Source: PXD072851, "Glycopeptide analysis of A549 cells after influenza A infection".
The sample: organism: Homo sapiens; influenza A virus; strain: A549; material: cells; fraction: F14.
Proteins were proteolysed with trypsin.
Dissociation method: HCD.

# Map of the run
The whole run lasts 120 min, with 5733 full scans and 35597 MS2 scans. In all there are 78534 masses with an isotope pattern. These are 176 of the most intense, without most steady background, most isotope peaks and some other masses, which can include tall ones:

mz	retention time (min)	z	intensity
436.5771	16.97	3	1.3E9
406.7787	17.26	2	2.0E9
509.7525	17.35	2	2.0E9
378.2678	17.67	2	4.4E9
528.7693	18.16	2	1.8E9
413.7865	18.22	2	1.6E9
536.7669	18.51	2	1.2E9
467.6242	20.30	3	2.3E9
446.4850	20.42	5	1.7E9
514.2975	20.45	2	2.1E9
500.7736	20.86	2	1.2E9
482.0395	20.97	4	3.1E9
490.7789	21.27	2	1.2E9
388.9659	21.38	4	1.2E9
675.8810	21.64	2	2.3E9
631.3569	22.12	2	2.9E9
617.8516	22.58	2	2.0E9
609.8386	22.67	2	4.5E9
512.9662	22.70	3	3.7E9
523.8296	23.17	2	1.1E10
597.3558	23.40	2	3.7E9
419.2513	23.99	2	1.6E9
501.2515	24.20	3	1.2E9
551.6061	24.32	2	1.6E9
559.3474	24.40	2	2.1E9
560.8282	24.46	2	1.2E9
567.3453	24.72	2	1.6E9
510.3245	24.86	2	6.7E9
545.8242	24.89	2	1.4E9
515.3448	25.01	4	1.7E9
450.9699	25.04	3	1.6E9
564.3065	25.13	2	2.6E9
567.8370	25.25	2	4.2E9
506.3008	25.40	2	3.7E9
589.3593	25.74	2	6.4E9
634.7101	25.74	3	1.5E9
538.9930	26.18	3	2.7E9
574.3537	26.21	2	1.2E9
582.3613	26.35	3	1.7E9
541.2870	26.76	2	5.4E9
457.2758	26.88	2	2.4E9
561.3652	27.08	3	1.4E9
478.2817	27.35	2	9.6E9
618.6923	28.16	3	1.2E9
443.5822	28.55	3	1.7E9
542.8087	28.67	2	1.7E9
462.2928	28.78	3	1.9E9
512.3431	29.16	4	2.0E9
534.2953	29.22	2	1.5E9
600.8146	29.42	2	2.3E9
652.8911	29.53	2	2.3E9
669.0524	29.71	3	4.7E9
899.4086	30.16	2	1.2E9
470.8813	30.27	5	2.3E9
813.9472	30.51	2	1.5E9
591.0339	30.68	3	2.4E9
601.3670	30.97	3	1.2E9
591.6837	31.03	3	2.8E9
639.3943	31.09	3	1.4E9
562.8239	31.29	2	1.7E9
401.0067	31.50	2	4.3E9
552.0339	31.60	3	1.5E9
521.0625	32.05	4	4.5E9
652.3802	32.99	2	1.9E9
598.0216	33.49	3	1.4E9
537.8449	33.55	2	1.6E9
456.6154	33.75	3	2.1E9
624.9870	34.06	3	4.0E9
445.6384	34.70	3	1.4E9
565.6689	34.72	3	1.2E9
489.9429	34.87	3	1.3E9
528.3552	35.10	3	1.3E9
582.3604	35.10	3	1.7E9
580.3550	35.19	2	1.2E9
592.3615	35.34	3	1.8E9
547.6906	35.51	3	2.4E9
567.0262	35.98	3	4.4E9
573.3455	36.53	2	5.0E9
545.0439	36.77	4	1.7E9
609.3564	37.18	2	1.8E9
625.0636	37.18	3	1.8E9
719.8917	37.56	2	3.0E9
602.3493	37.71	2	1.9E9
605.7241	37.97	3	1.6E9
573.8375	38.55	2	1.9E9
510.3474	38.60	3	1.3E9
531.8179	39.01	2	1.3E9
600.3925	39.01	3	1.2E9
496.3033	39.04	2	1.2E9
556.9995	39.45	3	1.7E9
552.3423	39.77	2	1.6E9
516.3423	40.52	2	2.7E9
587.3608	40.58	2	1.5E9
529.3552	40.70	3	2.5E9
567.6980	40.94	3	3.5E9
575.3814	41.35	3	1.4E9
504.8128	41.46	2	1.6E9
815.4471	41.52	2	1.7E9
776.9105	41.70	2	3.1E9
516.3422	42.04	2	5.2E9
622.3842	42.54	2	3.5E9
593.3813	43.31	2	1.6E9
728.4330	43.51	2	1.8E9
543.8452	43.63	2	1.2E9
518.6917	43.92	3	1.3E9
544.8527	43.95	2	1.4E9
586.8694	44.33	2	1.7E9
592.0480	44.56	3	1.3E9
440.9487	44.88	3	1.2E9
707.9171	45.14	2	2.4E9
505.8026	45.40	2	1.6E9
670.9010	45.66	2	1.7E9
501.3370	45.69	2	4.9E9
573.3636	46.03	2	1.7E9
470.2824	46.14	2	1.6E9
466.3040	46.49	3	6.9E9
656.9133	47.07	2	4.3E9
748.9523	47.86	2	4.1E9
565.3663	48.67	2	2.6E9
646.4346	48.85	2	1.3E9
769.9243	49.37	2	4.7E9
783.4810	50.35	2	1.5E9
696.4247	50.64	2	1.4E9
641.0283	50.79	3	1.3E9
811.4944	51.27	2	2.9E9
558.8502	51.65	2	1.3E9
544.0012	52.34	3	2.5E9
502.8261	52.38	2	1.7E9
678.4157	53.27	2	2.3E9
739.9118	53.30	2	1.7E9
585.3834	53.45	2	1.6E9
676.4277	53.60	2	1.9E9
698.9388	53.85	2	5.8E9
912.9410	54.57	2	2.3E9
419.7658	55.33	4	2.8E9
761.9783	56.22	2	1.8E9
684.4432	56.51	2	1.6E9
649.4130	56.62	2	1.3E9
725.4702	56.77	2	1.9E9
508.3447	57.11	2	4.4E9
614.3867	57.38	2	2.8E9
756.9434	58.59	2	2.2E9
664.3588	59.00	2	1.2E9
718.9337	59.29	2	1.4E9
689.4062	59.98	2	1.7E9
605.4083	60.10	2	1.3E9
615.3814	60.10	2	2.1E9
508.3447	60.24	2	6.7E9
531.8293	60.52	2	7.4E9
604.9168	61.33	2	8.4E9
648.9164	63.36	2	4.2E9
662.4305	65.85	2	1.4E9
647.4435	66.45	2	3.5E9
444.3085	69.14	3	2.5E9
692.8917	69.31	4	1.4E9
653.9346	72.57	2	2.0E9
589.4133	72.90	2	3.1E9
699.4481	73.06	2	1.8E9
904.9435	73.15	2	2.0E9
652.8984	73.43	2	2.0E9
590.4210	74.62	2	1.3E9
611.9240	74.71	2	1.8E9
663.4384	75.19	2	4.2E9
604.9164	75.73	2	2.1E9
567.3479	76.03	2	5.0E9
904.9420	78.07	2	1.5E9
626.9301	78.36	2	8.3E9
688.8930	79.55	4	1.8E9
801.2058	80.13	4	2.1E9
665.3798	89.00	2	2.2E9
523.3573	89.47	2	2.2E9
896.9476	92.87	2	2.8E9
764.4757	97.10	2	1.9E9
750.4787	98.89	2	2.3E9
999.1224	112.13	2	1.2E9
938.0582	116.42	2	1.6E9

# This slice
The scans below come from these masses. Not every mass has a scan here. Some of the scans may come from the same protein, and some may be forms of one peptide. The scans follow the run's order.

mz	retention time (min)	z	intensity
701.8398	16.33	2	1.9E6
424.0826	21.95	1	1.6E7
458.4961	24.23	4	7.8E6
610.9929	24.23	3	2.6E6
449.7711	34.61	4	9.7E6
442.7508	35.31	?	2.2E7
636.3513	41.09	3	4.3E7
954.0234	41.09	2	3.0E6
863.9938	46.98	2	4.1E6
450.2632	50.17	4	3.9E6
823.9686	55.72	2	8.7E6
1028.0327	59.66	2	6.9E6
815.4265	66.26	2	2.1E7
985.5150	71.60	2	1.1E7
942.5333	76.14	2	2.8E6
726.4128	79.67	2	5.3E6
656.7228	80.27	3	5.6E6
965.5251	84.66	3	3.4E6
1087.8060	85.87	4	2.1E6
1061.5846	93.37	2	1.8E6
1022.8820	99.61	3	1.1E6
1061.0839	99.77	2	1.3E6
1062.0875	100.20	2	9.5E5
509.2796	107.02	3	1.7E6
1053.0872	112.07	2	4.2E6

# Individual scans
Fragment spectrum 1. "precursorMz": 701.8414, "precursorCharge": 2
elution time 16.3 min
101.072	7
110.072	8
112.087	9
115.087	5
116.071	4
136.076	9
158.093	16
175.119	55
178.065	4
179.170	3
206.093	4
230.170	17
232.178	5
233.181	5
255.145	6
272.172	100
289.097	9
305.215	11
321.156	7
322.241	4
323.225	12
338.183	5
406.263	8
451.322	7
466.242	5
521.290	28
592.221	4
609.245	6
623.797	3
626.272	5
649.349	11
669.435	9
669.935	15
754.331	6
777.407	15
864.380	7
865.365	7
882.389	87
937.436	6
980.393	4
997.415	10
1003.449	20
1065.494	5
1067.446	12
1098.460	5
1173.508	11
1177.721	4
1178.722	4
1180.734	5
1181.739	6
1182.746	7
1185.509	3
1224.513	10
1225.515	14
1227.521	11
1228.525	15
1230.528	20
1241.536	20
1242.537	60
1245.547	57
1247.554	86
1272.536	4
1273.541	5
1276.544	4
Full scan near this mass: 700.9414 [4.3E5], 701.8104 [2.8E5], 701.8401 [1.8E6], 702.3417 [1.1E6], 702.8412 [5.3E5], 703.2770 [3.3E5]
Peak annotations: 175.119 [y1 +R]; 338.183 [y2 +Y]; 466.242 [y3 +Q]; 626.272 [y4 +C(+57.02)]; 754.331 [y5 +Q]; 882.389 [y6 +Q]; 997.415 [y7 +D]; 406.263 [b1 +(+304.21)-T]; 521.290 [b2 +D]; 649.349 [b3 +Q]; 777.407 [b4 +Q]; 937.436 [b5 +C(+57.02)]; 1065.494 [b6 +Q]; 158.093 [y1-NH3]; 321.156 [y2-NH3]; 609.245 [y4-NH3]; 865.365 [y6-NH3]; 980.393 [y7-NH3]; 101.072 [immonium Q]; 112.087 [immonium R-NH3]; 136.076 [immonium Y]; 305.215 [intact tag]
Peptide call: (+304.21)-TDQQC(+57.02)QYR
Match probability: 99%

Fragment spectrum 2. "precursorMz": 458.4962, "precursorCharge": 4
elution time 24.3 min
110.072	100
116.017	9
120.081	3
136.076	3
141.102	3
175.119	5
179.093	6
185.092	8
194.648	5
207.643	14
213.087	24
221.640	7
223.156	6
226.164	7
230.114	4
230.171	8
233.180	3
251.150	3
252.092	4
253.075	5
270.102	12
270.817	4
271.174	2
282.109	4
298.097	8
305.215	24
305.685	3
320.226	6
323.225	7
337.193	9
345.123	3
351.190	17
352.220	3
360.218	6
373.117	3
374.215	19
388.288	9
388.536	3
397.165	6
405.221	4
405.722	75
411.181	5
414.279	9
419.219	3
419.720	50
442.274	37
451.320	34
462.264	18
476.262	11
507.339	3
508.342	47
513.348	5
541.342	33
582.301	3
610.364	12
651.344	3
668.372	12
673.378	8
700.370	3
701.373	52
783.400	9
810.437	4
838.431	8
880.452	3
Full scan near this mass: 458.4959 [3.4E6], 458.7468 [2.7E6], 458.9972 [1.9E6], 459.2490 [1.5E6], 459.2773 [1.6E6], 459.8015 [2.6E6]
Peak annotations: 451.320 [y1 +K(+304.21)]; 226.164 [y1++]; 508.342 [y2 +G]; 668.372 [y3 +C(+57.02)]; 783.400 [y4 +D]; 880.452 [y5 +P]; 442.274 [b1 +(+304.21)-H]; 221.640 [b1++]; 541.342 [b2 +V]; 271.174 [b2++]; 701.373 [b3 +C(+57.02)]; 351.190 [b3++]; 838.431 [b4 +H]; 419.720 [b4++]; 476.262 [b5++ +I]; 582.301 [b7++ +PD]; 388.536 [b7+++]; 651.344 [y3-NH3]; 414.279 [a1]; 513.348 [a2]; 673.378 [a3]; 810.437 [a4]; 185.092 [int(PD-CO)]; 213.087 [int(PD)]; 223.156 [int(HI-CO)]; 251.150 [int(HI)]; 270.102 [int(C(+57.02)H-CO)]; 298.097 [int(C(+57.02)H)]; 373.117 [int(PDC(+57.02))]; 397.165 [int(VC(+57.02)H)]; 411.181 [int(C(+57.02)HI)]; 110.072 [immonium H]; 305.215 [intact tag]
Peptide call: (+304.21)-HVC(+57.02)HIPDC(+57.02)GK(+304.21)
Match probability: 99%

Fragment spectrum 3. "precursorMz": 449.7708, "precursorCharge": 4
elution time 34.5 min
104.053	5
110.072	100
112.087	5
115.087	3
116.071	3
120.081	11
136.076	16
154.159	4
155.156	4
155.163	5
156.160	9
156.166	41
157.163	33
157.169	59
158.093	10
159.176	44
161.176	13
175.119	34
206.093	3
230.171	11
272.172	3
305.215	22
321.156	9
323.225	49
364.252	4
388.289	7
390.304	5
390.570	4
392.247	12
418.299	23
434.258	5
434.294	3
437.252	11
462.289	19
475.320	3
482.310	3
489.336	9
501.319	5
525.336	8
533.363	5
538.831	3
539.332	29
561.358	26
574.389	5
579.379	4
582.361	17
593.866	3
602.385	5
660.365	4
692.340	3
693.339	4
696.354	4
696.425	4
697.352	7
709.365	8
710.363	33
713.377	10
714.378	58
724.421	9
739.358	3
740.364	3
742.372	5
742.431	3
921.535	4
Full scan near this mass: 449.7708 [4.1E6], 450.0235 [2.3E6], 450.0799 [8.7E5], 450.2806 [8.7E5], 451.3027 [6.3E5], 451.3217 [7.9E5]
Peak annotations: none made
Peptide call: unknown

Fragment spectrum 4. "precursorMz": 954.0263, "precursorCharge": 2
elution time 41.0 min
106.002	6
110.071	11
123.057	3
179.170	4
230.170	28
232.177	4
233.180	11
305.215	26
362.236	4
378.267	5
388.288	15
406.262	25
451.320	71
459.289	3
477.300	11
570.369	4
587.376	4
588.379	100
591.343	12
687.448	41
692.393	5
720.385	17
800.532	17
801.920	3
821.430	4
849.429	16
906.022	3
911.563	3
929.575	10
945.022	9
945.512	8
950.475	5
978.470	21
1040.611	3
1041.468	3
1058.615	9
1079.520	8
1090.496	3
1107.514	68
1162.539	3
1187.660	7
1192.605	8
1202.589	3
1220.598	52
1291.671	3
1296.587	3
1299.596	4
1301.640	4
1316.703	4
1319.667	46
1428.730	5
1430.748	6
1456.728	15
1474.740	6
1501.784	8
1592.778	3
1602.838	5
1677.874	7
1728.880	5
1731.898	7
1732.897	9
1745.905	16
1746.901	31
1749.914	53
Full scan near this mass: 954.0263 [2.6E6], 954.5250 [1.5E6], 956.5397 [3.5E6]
Peak annotations: 451.320 [y1 +K(+304.21)]; 588.379 [y2 +H]; 687.448 [y3 +V]; 800.532 [y4 +I]; 929.575 [y5 +E]; 1058.615 [y6 +E]; 1187.660 [y7 +E]; 1316.703 [y8 +E]; 1430.748 [y9 +N]; 1501.784 [y10 +A]; 406.262 [b1 +(+304.21)-T]; 477.300 [b2 +A]; 591.343 [b3 +N]; 720.385 [b4 +E]; 849.429 [b5 +E]; 978.470 [b6 +E]; 1107.514 [b7 +E]; 1220.598 [b8 +I]; 1319.667 [b9 +V]; 1456.728 [b10 +H]; 570.369 [y2-H2O]; 911.563 [y5-H2O]; 1040.611 [y6-H2O]; 459.289 [b2-H2O]; 1090.496 [b7-NH3]; 1202.589 [b8-H2O]; 378.267 [a1]; 692.393 [a4]; 821.430 [a5]; 950.475 [a6]; 1079.520 [a7]; 1192.605 [a8]; 1291.671 [a9]; 1428.730 [a10]; 945.022 [precursor-H2O++]; 945.512 [precursor-NH3++]; 110.071 [immonium H]; 305.215 [intact tag]
Peptide call: (+304.21)-TANEEEEIVHK(+304.21)
Match probability: 99%

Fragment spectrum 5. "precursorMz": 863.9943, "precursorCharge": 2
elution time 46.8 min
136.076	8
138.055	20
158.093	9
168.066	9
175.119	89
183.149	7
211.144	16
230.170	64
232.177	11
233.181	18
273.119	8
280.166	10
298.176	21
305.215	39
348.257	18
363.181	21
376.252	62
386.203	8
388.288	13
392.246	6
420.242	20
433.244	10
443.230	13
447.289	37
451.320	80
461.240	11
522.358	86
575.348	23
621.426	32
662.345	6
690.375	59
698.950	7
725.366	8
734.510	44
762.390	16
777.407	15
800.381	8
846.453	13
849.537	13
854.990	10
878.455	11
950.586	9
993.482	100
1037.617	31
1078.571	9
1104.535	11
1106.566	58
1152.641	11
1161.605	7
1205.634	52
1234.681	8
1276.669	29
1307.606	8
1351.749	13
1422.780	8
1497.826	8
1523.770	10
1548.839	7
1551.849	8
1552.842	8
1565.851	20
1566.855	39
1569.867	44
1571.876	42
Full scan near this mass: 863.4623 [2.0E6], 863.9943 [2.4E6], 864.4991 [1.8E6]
Peak annotations: 451.320 [y1 +K(+304.21)]; 522.358 [y2 +A]; 621.426 [y3 +V]; 734.510 [y4 +L]; 849.537 [y5 +D]; 950.586 [y6 +T]; 1037.617 [y7 +S]; 1152.641 [y8 +D]; 1351.749 [y10 +AQ]; 376.252 [b1 +(+304.21)-A]; 447.289 [b2 +A]; 575.348 [b3 +Q]; 690.375 [b4 +D]; 777.407 [b5 +S]; 878.455 [b6 +T]; 993.482 [b7 +D]; 1106.566 [b8 +L]; 1205.634 [b9 +V]; 1276.669 [b10 +A]; 348.257 [a1]; 1078.571 [a8]; 854.990 [precursor-H2O++]; 305.215 [intact tag]
Peptide call: (+304.21)-AAQDSTDLVAK(+304.21)
Match probability: 99%

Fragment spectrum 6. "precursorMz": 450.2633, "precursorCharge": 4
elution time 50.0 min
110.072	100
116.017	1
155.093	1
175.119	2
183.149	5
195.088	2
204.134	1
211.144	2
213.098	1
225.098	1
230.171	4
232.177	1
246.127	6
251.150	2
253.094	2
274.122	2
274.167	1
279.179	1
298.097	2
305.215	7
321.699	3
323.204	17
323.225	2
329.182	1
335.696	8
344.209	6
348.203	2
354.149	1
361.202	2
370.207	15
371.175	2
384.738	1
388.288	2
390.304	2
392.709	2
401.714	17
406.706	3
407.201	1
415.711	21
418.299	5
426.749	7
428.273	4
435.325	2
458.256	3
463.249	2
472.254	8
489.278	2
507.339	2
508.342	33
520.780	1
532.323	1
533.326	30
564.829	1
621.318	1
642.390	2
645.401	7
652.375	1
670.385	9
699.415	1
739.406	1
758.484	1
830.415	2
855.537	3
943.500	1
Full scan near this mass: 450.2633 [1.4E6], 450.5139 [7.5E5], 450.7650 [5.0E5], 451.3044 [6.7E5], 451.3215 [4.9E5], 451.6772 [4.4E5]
Peak annotations: 508.342 [y2 +GK(+304.21)]; 645.401 [y3 +H]; 323.204 [y3++]; 758.484 [y4 +L]; 855.537 [y5 +P]; 428.273 [y5++]; 564.829 [y7++ +C(+57.02)L]; 418.299 [b1 +(+304.21)-L]; 533.326 [b2 +D]; 670.385 [b3 +H]; 335.696 [b3++]; 830.415 [b4 +C(+57.02)]; 415.711 [b4++]; 943.500 [b5 +L]; 472.254 [b5++]; 520.780 [b6++ +P]; 652.375 [b3-H2O]; 406.706 [b4-H2O++]; 463.249 [b5-H2O++]; 390.304 [a1]; 642.390 [a3]; 183.149 [int(LP-CO)]; 195.088 [int(HG)]; 211.144 [int(LP)]; 225.098 [int(DH-CO)]; 246.127 [int(C(+57.02)L-CO)]; 251.150 [int(LH)]; 253.094 [int(DH)]; 274.122 [int(C(+57.02)L)]; 298.097 [int(HC(+57.02))]; 348.203 [int(PLH)]; 371.175 [int(C(+57.02)LP)]; 110.072 [immonium H]; 305.215 [intact tag]
Peptide call: (+304.21)-LDHC(+57.02)LPLHGK(+304.21)
Match probability: 99%

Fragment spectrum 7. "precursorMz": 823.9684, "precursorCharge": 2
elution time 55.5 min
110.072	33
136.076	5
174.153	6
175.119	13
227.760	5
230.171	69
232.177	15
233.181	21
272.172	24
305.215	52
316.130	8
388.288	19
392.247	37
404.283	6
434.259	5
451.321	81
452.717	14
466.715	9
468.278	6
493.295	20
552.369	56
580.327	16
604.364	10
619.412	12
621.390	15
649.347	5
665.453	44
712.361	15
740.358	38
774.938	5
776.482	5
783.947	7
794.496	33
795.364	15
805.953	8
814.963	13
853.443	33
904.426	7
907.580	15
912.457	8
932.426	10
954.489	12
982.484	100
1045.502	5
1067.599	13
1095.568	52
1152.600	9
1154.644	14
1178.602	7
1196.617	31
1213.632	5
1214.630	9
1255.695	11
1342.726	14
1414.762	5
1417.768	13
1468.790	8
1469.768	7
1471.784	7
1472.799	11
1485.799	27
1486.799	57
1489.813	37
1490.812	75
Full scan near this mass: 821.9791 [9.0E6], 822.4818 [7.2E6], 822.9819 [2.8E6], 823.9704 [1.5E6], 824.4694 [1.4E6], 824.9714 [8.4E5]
Peak annotations: 451.321 [y1 +K(+304.21)]; 552.369 [y2 +T]; 665.453 [y3 +L]; 794.496 [y4 +E]; 907.580 [y5 +L]; 1154.644 [y7 +SC(+57.02)]; 1255.695 [y8 +T]; 392.247 [b1 +(+304.21)-S]; 493.295 [b2 +T]; 580.327 [b3 +S]; 740.358 [b4 +C(+57.02)]; 853.443 [b5 +L]; 982.484 [b6 +E]; 1095.568 [b7 +L]; 1196.617 [b8 +T]; 776.482 [y4-H2O]; 1178.602 [b8-H2O]; 712.361 [a4]; 954.489 [a6]; 814.963 [precursor-H2O++]; 305.215 [intact tag]
Peptide call: (+304.21)-STSC(+57.02)LELTK(+304.21)
Match probability: 99%

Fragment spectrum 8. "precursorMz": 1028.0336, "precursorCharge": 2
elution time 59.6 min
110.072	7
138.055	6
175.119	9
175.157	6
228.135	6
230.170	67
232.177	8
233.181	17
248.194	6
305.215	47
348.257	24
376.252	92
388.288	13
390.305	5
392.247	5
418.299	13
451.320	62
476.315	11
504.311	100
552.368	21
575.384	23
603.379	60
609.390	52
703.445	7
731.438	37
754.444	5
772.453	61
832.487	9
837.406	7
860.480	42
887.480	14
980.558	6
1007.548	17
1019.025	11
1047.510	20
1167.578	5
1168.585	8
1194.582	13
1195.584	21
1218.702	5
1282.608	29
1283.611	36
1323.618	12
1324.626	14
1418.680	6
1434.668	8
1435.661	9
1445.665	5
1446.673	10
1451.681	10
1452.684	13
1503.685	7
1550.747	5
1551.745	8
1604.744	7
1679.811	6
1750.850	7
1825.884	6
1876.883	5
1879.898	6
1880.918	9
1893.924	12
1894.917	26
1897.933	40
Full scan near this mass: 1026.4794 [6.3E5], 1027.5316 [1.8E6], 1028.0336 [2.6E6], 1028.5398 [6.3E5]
Peak annotations: 451.320 [y1 +K(+304.21)]; 552.368 [y2 +T]; 609.390 [y3 +G]; 772.453 [y4 +Y]; 887.480 [y5 +D]; 1047.510 [y6 +C(+57.02)]; 1194.582 [y7 +F]; 1323.618 [y8 +E]; 1451.681 [y9 +Q]; 1550.747 [y10 +V]; 376.252 [b1 +(+304.21)-A]; 504.311 [b2 +Q]; 603.379 [b3 +V]; 731.438 [b4 +Q]; 860.480 [b5 +E]; 1007.548 [b6 +F]; 1167.578 [b7 +C(+57.02)]; 1282.608 [b8 +D]; 1445.665 [b9 +Y]; 754.444 [y4-H2O]; 348.257 [a1]; 476.315 [a2]; 575.384 [a3]; 703.445 [a4]; 832.487 [a5]; 1019.025 [precursor-NH3++]; 228.135 [int(QV)]; 305.215 [intact tag]; 1168.585 [b7 M+1]; 1195.584 [y7 M+1]; 1283.611 [b8 M+1]; 1324.626 [y8 M+1]; 1446.673 [b9 M+1]; 1452.684 [y9 M+1]; 1551.745 [y10 M+1]
Peptide call: (+304.21)-AQVQEFC(+57.02)DYGTK(+304.21) with an M+1 precursor
Match probability: 99%

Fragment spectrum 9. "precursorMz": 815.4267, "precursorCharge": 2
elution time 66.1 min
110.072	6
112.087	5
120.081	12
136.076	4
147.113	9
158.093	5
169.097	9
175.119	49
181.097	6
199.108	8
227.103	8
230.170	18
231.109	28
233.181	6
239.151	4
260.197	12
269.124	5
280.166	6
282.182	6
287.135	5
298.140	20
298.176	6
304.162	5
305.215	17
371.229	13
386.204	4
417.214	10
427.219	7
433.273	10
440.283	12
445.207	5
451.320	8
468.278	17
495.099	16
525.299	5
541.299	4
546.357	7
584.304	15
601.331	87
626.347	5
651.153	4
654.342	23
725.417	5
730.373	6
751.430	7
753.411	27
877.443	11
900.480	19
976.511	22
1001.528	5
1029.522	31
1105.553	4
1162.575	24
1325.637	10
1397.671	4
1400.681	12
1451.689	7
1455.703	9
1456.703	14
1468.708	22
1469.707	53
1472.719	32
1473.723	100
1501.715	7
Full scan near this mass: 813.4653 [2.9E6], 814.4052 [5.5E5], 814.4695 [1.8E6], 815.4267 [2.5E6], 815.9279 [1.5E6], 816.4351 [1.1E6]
Peak annotations: 175.119 [y1 +R]; 304.162 [y2 +E]; 601.331 [y5 +PTV]; 730.373 [y6 +E]; 877.443 [y7 +F]; 976.511 [y8 +V]; 1105.553 [y9 +E]; 1162.575 [y10 +G]; 468.278 [b1 +(+304.21)-Y]; 525.299 [b2 +G]; 654.342 [b3 +E]; 753.411 [b4 +V]; 900.480 [b5 +F]; 1029.522 [b6 +E]; 158.093 [y1-NH3]; 287.135 [y2-NH3]; 386.204 [y3-NH3]; 584.304 [y5-NH3]; 440.283 [a1]; 626.347 [a3]; 725.417 [a4]; 1001.528 [a6]; 181.097 [int(PT-H2O)]; 199.108 [int(PT)]; 227.103 [int(EP)]; 280.166 [int(PTV-H2O)]; 298.176 [int(PTV)]; 427.219 [int(EPTV)]; 112.087 [immonium R-NH3]; 120.081 [immonium F]; 136.076 [immonium Y]; 305.215 [intact tag]
Peptide call: (+304.21)-YGEVFEPTVER
Match probability: 99%

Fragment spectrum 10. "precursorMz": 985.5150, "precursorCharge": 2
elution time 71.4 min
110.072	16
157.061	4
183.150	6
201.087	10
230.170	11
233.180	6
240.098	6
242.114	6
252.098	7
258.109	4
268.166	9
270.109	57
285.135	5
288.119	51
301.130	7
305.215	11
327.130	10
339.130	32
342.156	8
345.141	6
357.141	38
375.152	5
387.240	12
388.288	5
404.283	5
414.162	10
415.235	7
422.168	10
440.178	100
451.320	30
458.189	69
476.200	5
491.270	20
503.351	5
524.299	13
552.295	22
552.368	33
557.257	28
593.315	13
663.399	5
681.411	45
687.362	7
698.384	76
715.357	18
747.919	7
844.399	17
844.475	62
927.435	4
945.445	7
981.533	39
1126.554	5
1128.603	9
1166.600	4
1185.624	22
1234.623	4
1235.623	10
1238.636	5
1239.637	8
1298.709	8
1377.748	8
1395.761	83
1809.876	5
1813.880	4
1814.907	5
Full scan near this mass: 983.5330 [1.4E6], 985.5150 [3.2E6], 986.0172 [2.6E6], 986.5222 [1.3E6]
Peak annotations: 451.320 [y1 +K(+304.21)]; 552.368 [y2 +T]; 681.411 [y3 +E]; 844.475 [y4 +Y]; 981.533 [y5 +H]; 1128.603 [y6 +F]; 1185.624 [y7 +G]; 593.315 [y7++]; 1298.709 [y8 +L]; 1395.761 [y9 +P]; 698.384 [y9++]; 747.919 [y10++ +V]; 201.087 [b2 +(+42.01)-AS]; 288.119 [b3 +S]; 375.152 [b4 +S]; 476.200 [b5 +T]; 1126.554 [b11]; 663.399 [y3-H2O]; 1377.748 [y9-H2O]; 270.109 [b3-H2O]; 357.141 [b4-H2O]; 458.189 [b5-H2O]; 557.257 [b6-H2O]; 268.166 [int(PLG)]; 285.135 [int(FH)]; 301.130 [int(HY)]; 342.156 [int(GFH)]; 415.235 [int(PLGF)]; 552.295 [int(PLGFH)]; 715.357 [int(PLGFHY)]; 110.072 [immonium H]; 305.215 [intact tag]
Peptide call: (+42.01)-ASSSTVPLGFHYETK(+304.21)
Match probability: 99%

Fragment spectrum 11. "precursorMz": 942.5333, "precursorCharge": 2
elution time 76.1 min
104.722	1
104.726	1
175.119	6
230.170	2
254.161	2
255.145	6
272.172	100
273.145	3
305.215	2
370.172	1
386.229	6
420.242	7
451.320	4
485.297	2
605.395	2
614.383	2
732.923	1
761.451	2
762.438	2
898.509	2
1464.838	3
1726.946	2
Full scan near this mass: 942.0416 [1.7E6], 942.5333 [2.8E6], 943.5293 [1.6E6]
Peak annotations: 451.320 [y1 +K(+304.21)]; 614.383 [y2 +Y]; 761.451 [y3 +F]; 898.509 [y4 +H]; 1464.838 [y10]; 732.923 [y10++]; 420.242 [b1 +(+304.21)-D]; 305.215 [intact tag]
Peptide call: (+304.21)-DPQ(+0.98)GLGLHFYK(+304.21)
Match probability: 80%

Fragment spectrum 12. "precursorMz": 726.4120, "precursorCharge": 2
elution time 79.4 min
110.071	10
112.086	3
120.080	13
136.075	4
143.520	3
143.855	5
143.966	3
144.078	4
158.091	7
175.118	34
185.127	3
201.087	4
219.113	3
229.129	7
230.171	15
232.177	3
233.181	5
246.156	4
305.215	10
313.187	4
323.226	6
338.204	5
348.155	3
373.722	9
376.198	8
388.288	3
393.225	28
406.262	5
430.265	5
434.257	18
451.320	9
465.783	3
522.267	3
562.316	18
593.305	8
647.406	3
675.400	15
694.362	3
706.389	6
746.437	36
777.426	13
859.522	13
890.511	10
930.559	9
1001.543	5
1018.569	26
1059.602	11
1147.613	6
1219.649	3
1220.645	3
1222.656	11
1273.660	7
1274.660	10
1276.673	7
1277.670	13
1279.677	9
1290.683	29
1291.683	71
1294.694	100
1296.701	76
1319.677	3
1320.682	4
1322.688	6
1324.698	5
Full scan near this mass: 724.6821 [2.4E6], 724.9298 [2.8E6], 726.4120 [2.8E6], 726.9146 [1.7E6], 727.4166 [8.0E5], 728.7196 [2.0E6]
Peak annotations: 175.118 [y1 +R]; 246.156 [y2 +A]; 393.225 [y3 +F]; 522.267 [y4 +E]; 593.305 [y5 +A]; 706.389 [y6 +I]; 777.426 [y7 +A]; 890.511 [y8 +L]; 1018.569 [y9 +Q]; 434.257 [b1 +(+304.21)-E]; 562.316 [b2 +Q]; 675.400 [b3 +L]; 746.437 [b4 +A]; 859.522 [b5 +I]; 930.559 [b6 +A]; 1059.602 [b7 +E]; 158.091 [y1-NH3]; 229.129 [y2-NH3]; 376.198 [y3-NH3]; 1001.543 [y9-NH3]; 406.262 [a1]; 647.406 [a3]; 313.187 [int(QLA)]; 348.155 [int(AEF)]; 112.086 [immonium R-NH3]; 120.080 [immonium F]; 305.215 [intact tag]
Peptide call: (+304.21)-EQLAIAEFAR
Match probability: 99%

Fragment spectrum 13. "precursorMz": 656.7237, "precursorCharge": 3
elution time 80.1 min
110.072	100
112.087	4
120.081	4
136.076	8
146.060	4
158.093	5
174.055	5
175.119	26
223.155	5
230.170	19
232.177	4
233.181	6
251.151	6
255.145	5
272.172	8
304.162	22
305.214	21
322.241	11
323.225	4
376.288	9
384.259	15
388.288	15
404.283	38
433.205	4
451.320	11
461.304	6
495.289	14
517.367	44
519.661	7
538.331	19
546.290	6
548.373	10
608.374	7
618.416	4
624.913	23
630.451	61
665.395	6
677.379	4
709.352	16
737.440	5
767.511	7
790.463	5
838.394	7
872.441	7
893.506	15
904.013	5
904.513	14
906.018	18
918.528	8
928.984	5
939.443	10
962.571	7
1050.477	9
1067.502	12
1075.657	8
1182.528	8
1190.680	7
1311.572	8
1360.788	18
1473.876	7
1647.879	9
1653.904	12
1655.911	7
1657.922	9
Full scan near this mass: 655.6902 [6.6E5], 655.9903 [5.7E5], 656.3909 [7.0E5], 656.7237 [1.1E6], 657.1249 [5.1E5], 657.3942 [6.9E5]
Peak annotations: 175.119 [y1 +R]; 272.172 [y2 +P]; 962.571 [y6]; 1075.657 [y7 +L]; 538.331 [y7++]; 1190.680 [y8 +D]; 1360.788 [y10 +GL]; 1473.876 [y11 +I]; 737.440 [y11++]; 495.289 [b1 +(+304.21)-W(+3.99)]; 608.374 [b2 +I]; 665.395 [b3 +G]; 893.506 [b5 +LD]; 158.093 [y1-NH3]; 255.145 [y2-NH3]; 112.087 [immonium R-NH3]; 305.214 [intact tag]
Peptide call: (+304.21)-W(+3.99)IGLDLSNGK(+304.21)PR
Match probability: 90%

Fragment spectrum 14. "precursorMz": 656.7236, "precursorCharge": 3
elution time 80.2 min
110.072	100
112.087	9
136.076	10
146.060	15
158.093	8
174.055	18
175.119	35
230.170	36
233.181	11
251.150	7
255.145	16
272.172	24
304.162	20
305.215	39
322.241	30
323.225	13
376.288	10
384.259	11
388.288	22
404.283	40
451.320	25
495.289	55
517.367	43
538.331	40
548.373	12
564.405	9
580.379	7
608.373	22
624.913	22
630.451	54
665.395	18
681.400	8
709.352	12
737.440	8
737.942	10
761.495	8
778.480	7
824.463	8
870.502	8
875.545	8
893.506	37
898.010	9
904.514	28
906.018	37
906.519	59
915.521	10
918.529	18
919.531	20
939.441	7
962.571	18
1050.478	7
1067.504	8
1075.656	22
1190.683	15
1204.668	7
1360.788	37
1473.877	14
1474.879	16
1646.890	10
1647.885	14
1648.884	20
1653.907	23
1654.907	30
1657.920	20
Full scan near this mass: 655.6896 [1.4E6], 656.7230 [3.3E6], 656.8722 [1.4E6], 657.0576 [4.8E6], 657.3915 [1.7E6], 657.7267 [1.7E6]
The same precursor as scan 13 and at about the same time. Shared peaks include scan 13's y2, y6, y7, y7++, y8, y10, y11 and y11++.
Peak annotations: 175.119 [y1 +R]; 272.172 [y2 +P]; 761.495 [y4 +GK(+304.21)]; 875.545 [y5 +N]; 962.571 [y6 +S]; 1075.656 [y7 +L]; 538.331 [y7++]; 1190.683 [y8 +D]; 1360.788 [y10 +GL]; 1473.877 [y11 +I]; 737.440 [y11++]; 495.289 [b1 +(+304.21)-W(+3.99)]; 608.373 [b2 +I]; 665.395 [b3 +G]; 778.480 [b4 +L]; 893.506 [b5 +D]; 158.093 [y1-NH3]; 255.145 [y2-NH3]; 580.379 [a2]; 112.087 [immonium R-NH3]; 305.215 [intact tag]; 737.942 [y11++ M+1]; 1474.879 [y11 M+1]
Peptide call: (+304.21)-W(+3.99)IGLDLSNGK(+304.21)PR
Match probability: 90%

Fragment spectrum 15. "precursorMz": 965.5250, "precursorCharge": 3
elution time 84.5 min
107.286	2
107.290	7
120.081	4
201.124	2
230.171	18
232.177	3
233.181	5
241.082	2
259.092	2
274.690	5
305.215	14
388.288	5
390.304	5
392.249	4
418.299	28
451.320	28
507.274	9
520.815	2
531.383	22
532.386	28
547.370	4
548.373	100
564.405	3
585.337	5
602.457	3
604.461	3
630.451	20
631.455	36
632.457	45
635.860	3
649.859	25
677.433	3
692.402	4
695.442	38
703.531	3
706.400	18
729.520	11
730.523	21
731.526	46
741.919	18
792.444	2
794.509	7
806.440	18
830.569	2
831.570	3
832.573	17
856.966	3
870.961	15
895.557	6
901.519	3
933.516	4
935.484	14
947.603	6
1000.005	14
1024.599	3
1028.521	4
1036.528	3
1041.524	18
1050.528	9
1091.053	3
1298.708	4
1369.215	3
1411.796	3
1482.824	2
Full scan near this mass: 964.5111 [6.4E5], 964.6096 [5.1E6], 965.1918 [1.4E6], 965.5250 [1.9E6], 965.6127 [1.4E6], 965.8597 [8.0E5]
Peak annotations: none made
Peptide call: no peptide assigned

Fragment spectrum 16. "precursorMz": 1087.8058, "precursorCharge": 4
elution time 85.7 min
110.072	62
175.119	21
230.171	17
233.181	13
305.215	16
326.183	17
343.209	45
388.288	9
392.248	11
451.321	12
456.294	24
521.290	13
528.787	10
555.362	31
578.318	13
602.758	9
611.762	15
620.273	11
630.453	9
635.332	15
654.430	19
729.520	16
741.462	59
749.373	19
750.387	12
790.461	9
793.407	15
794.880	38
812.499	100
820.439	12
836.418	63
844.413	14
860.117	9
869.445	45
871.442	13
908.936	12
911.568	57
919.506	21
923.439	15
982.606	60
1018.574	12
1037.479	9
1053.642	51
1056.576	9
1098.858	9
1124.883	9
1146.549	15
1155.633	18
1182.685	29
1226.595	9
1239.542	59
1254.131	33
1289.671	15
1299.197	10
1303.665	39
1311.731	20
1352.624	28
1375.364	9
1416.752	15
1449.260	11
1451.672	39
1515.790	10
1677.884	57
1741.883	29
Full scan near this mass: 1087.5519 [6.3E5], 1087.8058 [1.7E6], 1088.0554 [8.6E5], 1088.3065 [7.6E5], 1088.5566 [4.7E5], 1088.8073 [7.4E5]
Peak annotations: 175.119 [y1 +R]; 343.209 [y3 +PA]; 456.294 [y4 +L]; 555.362 [y5 +V]; 654.430 [y6 +V]; 741.462 [y7 +S]; 812.499 [y8 +A]; 911.568 [y9 +V]; 982.606 [y10 +A]; 1053.642 [y11 +A]; 1182.685 [y12 +E]; 1311.731 [y13 +E]; 1515.790 [y15 +GM(+15.99)]; 1741.883 [y17 +PE]; 871.442 [y17++]; 392.248 [b1 +(+304.21)-S]; 521.290 [b2 +E]; 635.332 [b3 +N]; 749.373 [b4 +N]; 923.439 [b6 +SS]; 1037.479 [b7 +N]; 1239.542 [b9 +SD]; 1352.624 [b10 +I]; 794.880 [b12++ +VH]; 844.413 [b13++ +V]; 908.936 [b14++ +E]; 750.387 [b15+++ +K(+304.21)]; 793.407 [b16+++ +E]; 1254.131 [b17++ +E]; 1303.665 [b18++ +V]; 869.445 [b18+++]; 1098.858 [b24+++]; 326.183 [y3-NH3]; 1677.884 [y17-CH4SO]; 790.461 [int(VEK(+304.21)E)]; 820.439 [int(EK(+304.21)EE)]; 110.072 [immonium H]; 305.215 [intact tag]
Peptide call: (+304.21)-SENNSSNSDIVHVEK(+304.21)EEVPEGM(+15.99)EEAAVASVVLPAR with an M+1 precursor
Match probability: 99%

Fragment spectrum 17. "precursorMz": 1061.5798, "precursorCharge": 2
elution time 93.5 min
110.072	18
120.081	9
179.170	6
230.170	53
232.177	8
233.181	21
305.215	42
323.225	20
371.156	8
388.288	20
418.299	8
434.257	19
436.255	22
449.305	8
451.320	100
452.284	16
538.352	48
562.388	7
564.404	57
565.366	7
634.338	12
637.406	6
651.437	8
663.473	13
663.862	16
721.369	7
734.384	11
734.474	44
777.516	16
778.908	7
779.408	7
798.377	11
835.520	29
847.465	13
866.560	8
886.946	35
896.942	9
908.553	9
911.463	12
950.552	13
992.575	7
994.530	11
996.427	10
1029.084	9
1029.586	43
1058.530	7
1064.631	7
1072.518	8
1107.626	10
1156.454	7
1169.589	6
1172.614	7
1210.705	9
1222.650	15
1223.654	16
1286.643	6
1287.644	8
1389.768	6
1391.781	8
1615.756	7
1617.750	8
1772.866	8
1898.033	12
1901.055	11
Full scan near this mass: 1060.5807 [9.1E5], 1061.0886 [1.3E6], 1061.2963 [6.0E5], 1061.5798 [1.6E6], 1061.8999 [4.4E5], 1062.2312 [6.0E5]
Peak annotations: 451.320 [y1 +K(+304.21)]; 538.352 [y2 +S]; 734.474 [y4 +PV]; 835.520 [y5 +T]; 950.552 [y6 +D]; 1210.705 [y8 +FL]; 436.255 [b1 +(+304.21)-M]; 798.377 [b4 +M(+15.99)SQ]; 911.463 [b5 +L]; 1058.530 [b6 +F]; 1286.643 [b8 +LD]; 734.384 [b4-CH4SO]; 847.465 [b5-CH4SO]; 994.530 [b6-CH4SO]; 1107.626 [b7-CH4SO]; 1222.650 [b8-CH4SO]; 1029.084 [precursor-CH4SO++]; 120.081 [immonium F]; 305.215 [intact tag]; 1029.586 [precursor-CH4SO++ M+1]; 1223.654 [b8-CH4SO M+1]; 1287.644 [b8 M+1]
Peptide call: (+304.21)-MM(+15.99)SQLFLDTPVSK(+304.21) with an M+1 precursor
Match probability: 85%

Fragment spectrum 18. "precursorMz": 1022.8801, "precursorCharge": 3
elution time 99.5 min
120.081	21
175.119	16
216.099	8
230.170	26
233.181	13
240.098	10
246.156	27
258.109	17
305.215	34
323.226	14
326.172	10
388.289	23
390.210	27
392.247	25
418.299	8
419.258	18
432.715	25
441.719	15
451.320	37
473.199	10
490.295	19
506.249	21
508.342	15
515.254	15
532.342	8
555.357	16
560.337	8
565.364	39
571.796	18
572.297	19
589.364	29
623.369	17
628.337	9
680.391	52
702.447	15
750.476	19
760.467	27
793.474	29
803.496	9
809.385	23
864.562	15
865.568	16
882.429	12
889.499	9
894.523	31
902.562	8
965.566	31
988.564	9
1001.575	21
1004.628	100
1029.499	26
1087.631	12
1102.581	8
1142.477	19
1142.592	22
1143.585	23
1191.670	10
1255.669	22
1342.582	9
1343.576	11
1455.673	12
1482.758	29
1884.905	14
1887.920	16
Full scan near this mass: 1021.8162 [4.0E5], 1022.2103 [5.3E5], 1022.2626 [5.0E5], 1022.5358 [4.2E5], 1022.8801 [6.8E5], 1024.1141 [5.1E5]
Peak annotations: none made
Peptide call: no peptide assigned

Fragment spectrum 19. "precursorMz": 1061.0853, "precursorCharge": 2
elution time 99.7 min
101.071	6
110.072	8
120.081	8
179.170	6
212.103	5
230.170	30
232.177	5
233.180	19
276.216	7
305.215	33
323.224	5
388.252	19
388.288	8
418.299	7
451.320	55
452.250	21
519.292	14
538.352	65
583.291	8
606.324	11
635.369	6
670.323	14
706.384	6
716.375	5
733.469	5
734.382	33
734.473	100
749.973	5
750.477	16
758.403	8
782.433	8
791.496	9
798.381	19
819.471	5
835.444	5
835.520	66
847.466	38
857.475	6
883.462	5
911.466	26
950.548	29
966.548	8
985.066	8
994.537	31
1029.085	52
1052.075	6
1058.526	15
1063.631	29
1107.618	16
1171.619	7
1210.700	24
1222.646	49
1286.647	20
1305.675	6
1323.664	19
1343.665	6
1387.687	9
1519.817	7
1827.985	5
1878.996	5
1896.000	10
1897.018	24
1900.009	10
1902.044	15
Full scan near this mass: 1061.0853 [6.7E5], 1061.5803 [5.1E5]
Peak annotations: 451.320 [y1 +K(+304.21)]; 538.352 [y2 +S]; 734.473 [y4 +PV]; 835.520 [y5 +T]; 950.548 [y6 +D]; 1063.631 [y7 +L]; 1210.700 [y8 +F]; 452.250 [b1 +(+304.21)-M(+15.99)]; 583.291 [b2 +M]; 670.323 [b3 +S]; 798.381 [b4 +Q]; 911.466 [b5 +L]; 1058.526 [b6 +F]; 1171.619 [b7 +L]; 1286.647 [b8 +D]; 1387.687 [b9 +T]; 519.292 [b2-CH4SO]; 606.324 [b3-CH4SO]; 734.382 [b4-CH4SO]; 847.466 [b5-CH4SO]; 994.537 [b6-CH4SO]; 1107.618 [b7-CH4SO]; 1222.646 [b8-CH4SO]; 1519.817 [b11-CH4SO]; 1029.085 [precursor-CH4SO++]; 1052.075 [precursor-H2O++]; 101.071 [immonium Q]; 120.081 [immonium F]; 305.215 [intact tag]
Peptide call: (+304.21)-M(+15.99)MSQLFLDTPVSK(+304.21)
Match probability: 98%

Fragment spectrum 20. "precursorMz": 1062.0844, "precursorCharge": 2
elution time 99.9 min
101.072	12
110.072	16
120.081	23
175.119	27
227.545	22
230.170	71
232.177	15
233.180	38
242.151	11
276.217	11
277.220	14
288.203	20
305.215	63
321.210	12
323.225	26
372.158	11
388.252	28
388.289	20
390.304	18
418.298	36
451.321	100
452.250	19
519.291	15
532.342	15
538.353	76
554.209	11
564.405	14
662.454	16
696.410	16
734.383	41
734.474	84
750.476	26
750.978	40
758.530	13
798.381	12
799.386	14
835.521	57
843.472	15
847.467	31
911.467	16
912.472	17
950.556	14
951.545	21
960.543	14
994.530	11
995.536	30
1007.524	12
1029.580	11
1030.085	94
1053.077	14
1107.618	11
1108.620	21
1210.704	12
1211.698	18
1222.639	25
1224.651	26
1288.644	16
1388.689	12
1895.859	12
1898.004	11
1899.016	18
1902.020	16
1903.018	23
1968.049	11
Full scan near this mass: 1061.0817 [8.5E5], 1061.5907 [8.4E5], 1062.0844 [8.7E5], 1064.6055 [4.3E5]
Peak annotations: 451.321 [y1 +K(+304.21)]; 538.353 [y2 +S]; 734.474 [y4 +PV]; 835.521 [y5 +T]; 950.556 [y6 +D]; 1210.704 [y8 +FL]; 452.250 [b1 +(+304.21)-M(+15.99)]; 798.381 [b4 +MSQ]; 911.467 [b5 +L]; 519.291 [b2-CH4SO]; 734.383 [b4-CH4SO]; 847.467 [b5-CH4SO]; 994.530 [b6-CH4SO]; 1107.618 [b7-CH4SO]; 101.072 [immonium Q]; 120.081 [immonium F]; 305.215 [intact tag]; 799.386 [b4 M+1]; 912.472 [b5 M+1]; 995.536 [b6-CH4SO M+1]; 1108.620 [b7-CH4SO M+1]; 1211.698 [y8 M+1]
Peptide call: (+304.21)-M(+15.99)MSQLFLDTPVSK(+304.21) with an M+2 precursor
Match probability: 98%

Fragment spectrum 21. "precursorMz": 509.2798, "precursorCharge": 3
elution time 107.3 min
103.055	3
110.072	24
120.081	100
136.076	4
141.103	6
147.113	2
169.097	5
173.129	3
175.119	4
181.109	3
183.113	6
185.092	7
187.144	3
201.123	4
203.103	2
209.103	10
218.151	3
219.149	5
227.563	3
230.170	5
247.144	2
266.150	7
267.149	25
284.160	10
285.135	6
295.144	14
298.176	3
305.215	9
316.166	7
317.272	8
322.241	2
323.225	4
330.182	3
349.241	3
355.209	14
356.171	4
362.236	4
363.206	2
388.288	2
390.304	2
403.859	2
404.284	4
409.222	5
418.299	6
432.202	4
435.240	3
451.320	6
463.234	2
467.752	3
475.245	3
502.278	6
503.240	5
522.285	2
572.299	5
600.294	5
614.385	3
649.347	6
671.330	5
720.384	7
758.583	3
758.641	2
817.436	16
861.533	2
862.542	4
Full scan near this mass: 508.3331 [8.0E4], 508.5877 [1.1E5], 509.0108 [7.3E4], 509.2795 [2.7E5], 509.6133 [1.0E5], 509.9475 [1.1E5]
Peak annotations: none made
Peptide call: unidentified

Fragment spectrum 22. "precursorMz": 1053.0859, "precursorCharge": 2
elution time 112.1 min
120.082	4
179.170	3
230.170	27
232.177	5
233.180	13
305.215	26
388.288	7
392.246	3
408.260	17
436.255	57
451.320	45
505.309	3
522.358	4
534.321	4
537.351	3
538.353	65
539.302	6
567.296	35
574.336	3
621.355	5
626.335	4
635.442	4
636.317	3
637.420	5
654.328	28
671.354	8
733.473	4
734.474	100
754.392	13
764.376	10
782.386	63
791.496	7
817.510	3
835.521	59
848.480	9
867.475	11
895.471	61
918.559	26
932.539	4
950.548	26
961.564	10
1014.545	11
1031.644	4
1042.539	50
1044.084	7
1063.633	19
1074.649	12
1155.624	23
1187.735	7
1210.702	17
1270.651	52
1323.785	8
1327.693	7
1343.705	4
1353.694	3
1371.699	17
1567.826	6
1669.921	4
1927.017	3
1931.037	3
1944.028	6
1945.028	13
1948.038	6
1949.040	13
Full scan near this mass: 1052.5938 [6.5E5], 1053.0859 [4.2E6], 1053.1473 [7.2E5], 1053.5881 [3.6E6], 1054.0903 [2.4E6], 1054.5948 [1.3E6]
Compared with scan 19, the neutral mass is about 16.00 Da lighter. Shared peaks include scan 19's y1, y2, y4, y5, y6, y7 and y8. Moved by the same mass: that scan's b1 to 436.255, b2 to 567.296, b3 to 654.328, b4 to 782.386, b5 to 895.471.
Peak annotations: 451.320 [y1 +K(+304.21)]; 538.353 [y2 +S]; 637.420 [y3 +V]; 734.474 [y4 +P]; 835.521 [y5 +T]; 950.548 [y6 +D]; 1063.633 [y7 +L]; 1210.702 [y8 +F]; 1323.785 [y9 +L]; 1669.921 [y12 +MSQ]; 436.255 [b1 +(+304.21)-M]; 567.296 [b2 +M]; 654.328 [b3 +S]; 782.386 [b4 +Q]; 895.471 [b5 +L]; 1042.539 [b6 +F]; 1155.624 [b7 +L]; 1270.651 [b8 +D]; 1371.699 [b9 +T]; 1567.826 [b11 +PV]; 817.510 [y5-H2O]; 932.539 [y6-H2O]; 636.317 [b3-H2O]; 764.376 [b4-H2O]; 1353.694 [b9-H2O]; 408.260 [a1]; 539.302 [a2]; 626.335 [a3]; 754.392 [a4]; 867.475 [a5]; 1014.545 [a6]; 1343.705 [a9]; 1044.084 [precursor-H2O++]; 120.082 [immonium F]; 305.215 [intact tag]
Peptide call: (+304.21)-MMSQLFLDTPVSK(+304.21)
Match probability: 99%

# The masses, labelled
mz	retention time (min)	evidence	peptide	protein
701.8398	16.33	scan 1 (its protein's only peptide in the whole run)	(+304.21)-TDQQC(+57.02)QYR	MYBL2 (rests on one peptide)
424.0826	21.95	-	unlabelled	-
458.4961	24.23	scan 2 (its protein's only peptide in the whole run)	(+304.21)-HVC(+57.02)HIPDC(+57.02)GK(+304.21)	SP2 (rests on one peptide)
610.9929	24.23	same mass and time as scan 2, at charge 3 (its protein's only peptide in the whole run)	(+304.21)-HVC(+57.02)HIPDC(+57.02)GK(+304.21)	SP2 (rests on one peptide)
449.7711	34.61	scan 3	unlabelled	-
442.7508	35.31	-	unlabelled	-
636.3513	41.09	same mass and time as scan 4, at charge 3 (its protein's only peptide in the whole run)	(+304.21)-TANEEEEIVHK(+304.21)	SMYD5 (rests on one peptide)
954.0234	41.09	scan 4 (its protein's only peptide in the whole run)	(+304.21)-TANEEEEIVHK(+304.21)	SMYD5 (rests on one peptide)
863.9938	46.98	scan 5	(+304.21)-AAQDSTDLVAK(+304.21)	TCP1
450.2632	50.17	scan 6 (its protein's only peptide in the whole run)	(+304.21)-LDHC(+57.02)LPLHGK(+304.21)	SYTL4 (rests on one peptide)
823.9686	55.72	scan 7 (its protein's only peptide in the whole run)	(+304.21)-STSC(+57.02)LELTK(+304.21)	CNNM4 (rests on one peptide)
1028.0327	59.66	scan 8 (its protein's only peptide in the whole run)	(+304.21)-AQVQEFC(+57.02)DYGTK(+304.21) with an M+1 precursor	METTL3 (rests on one peptide)
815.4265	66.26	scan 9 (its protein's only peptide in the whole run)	(+304.21)-YGEVFEPTVER	AXL (rests on one peptide)
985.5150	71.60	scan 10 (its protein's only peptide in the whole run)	(+42.01)-ASSSTVPLGFHYETK(+304.21)	BCL2L13 (rests on one peptide)
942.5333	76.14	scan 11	(+304.21)-DPQ(+0.98)GLGLHFYK(+304.21) (uncertain)	NUP155, if the peptide is right
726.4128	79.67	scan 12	(+304.21)-EQLAIAEFAR	TCP1
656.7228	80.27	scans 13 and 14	(+304.21)-W(+3.99)IGLDLSNGK(+304.21)PR	TCP1
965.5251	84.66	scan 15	unlabelled	-
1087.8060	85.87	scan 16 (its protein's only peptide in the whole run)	(+304.21)-SENNSSNSDIVHVEK(+304.21)EEVPEGM(+15.99)EEAAVASVVLPAR with an M+1 precursor	BCL2L13 (rests on one peptide)
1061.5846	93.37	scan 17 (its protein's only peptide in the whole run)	(+304.21)-MM(+15.99)SQLFLDTPVSK(+304.21) with an M+1 precursor	PKD2 (rests on one peptide)
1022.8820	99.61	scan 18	unlabelled	-
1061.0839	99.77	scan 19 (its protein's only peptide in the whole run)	(+304.21)-M(+15.99)MSQLFLDTPVSK(+304.21)	PKD2 (rests on one peptide)
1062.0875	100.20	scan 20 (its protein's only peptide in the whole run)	(+304.21)-M(+15.99)MSQLFLDTPVSK(+304.21) with an M+2 precursor	PKD2 (rests on one peptide)
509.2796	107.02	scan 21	unlabelled	-
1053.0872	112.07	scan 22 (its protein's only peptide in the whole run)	(+304.21)-MMSQLFLDTPVSK(+304.21)	PKD2 (rests on one peptide)

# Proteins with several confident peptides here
- Scans 5, 12, 13 and 14: 3 peptides of T-complex protein 1 subunit alpha (TCP1, P17987). These scans cover residues 434-443, 456-466 and 485-496 of its 556 residues.
- Scans 10 and 16: 2 peptides of Bcl-2-like protein 13 (BCL2L13, Q9BXK5). These scans cover residues 2-16 and 298-332 of its 485 residues.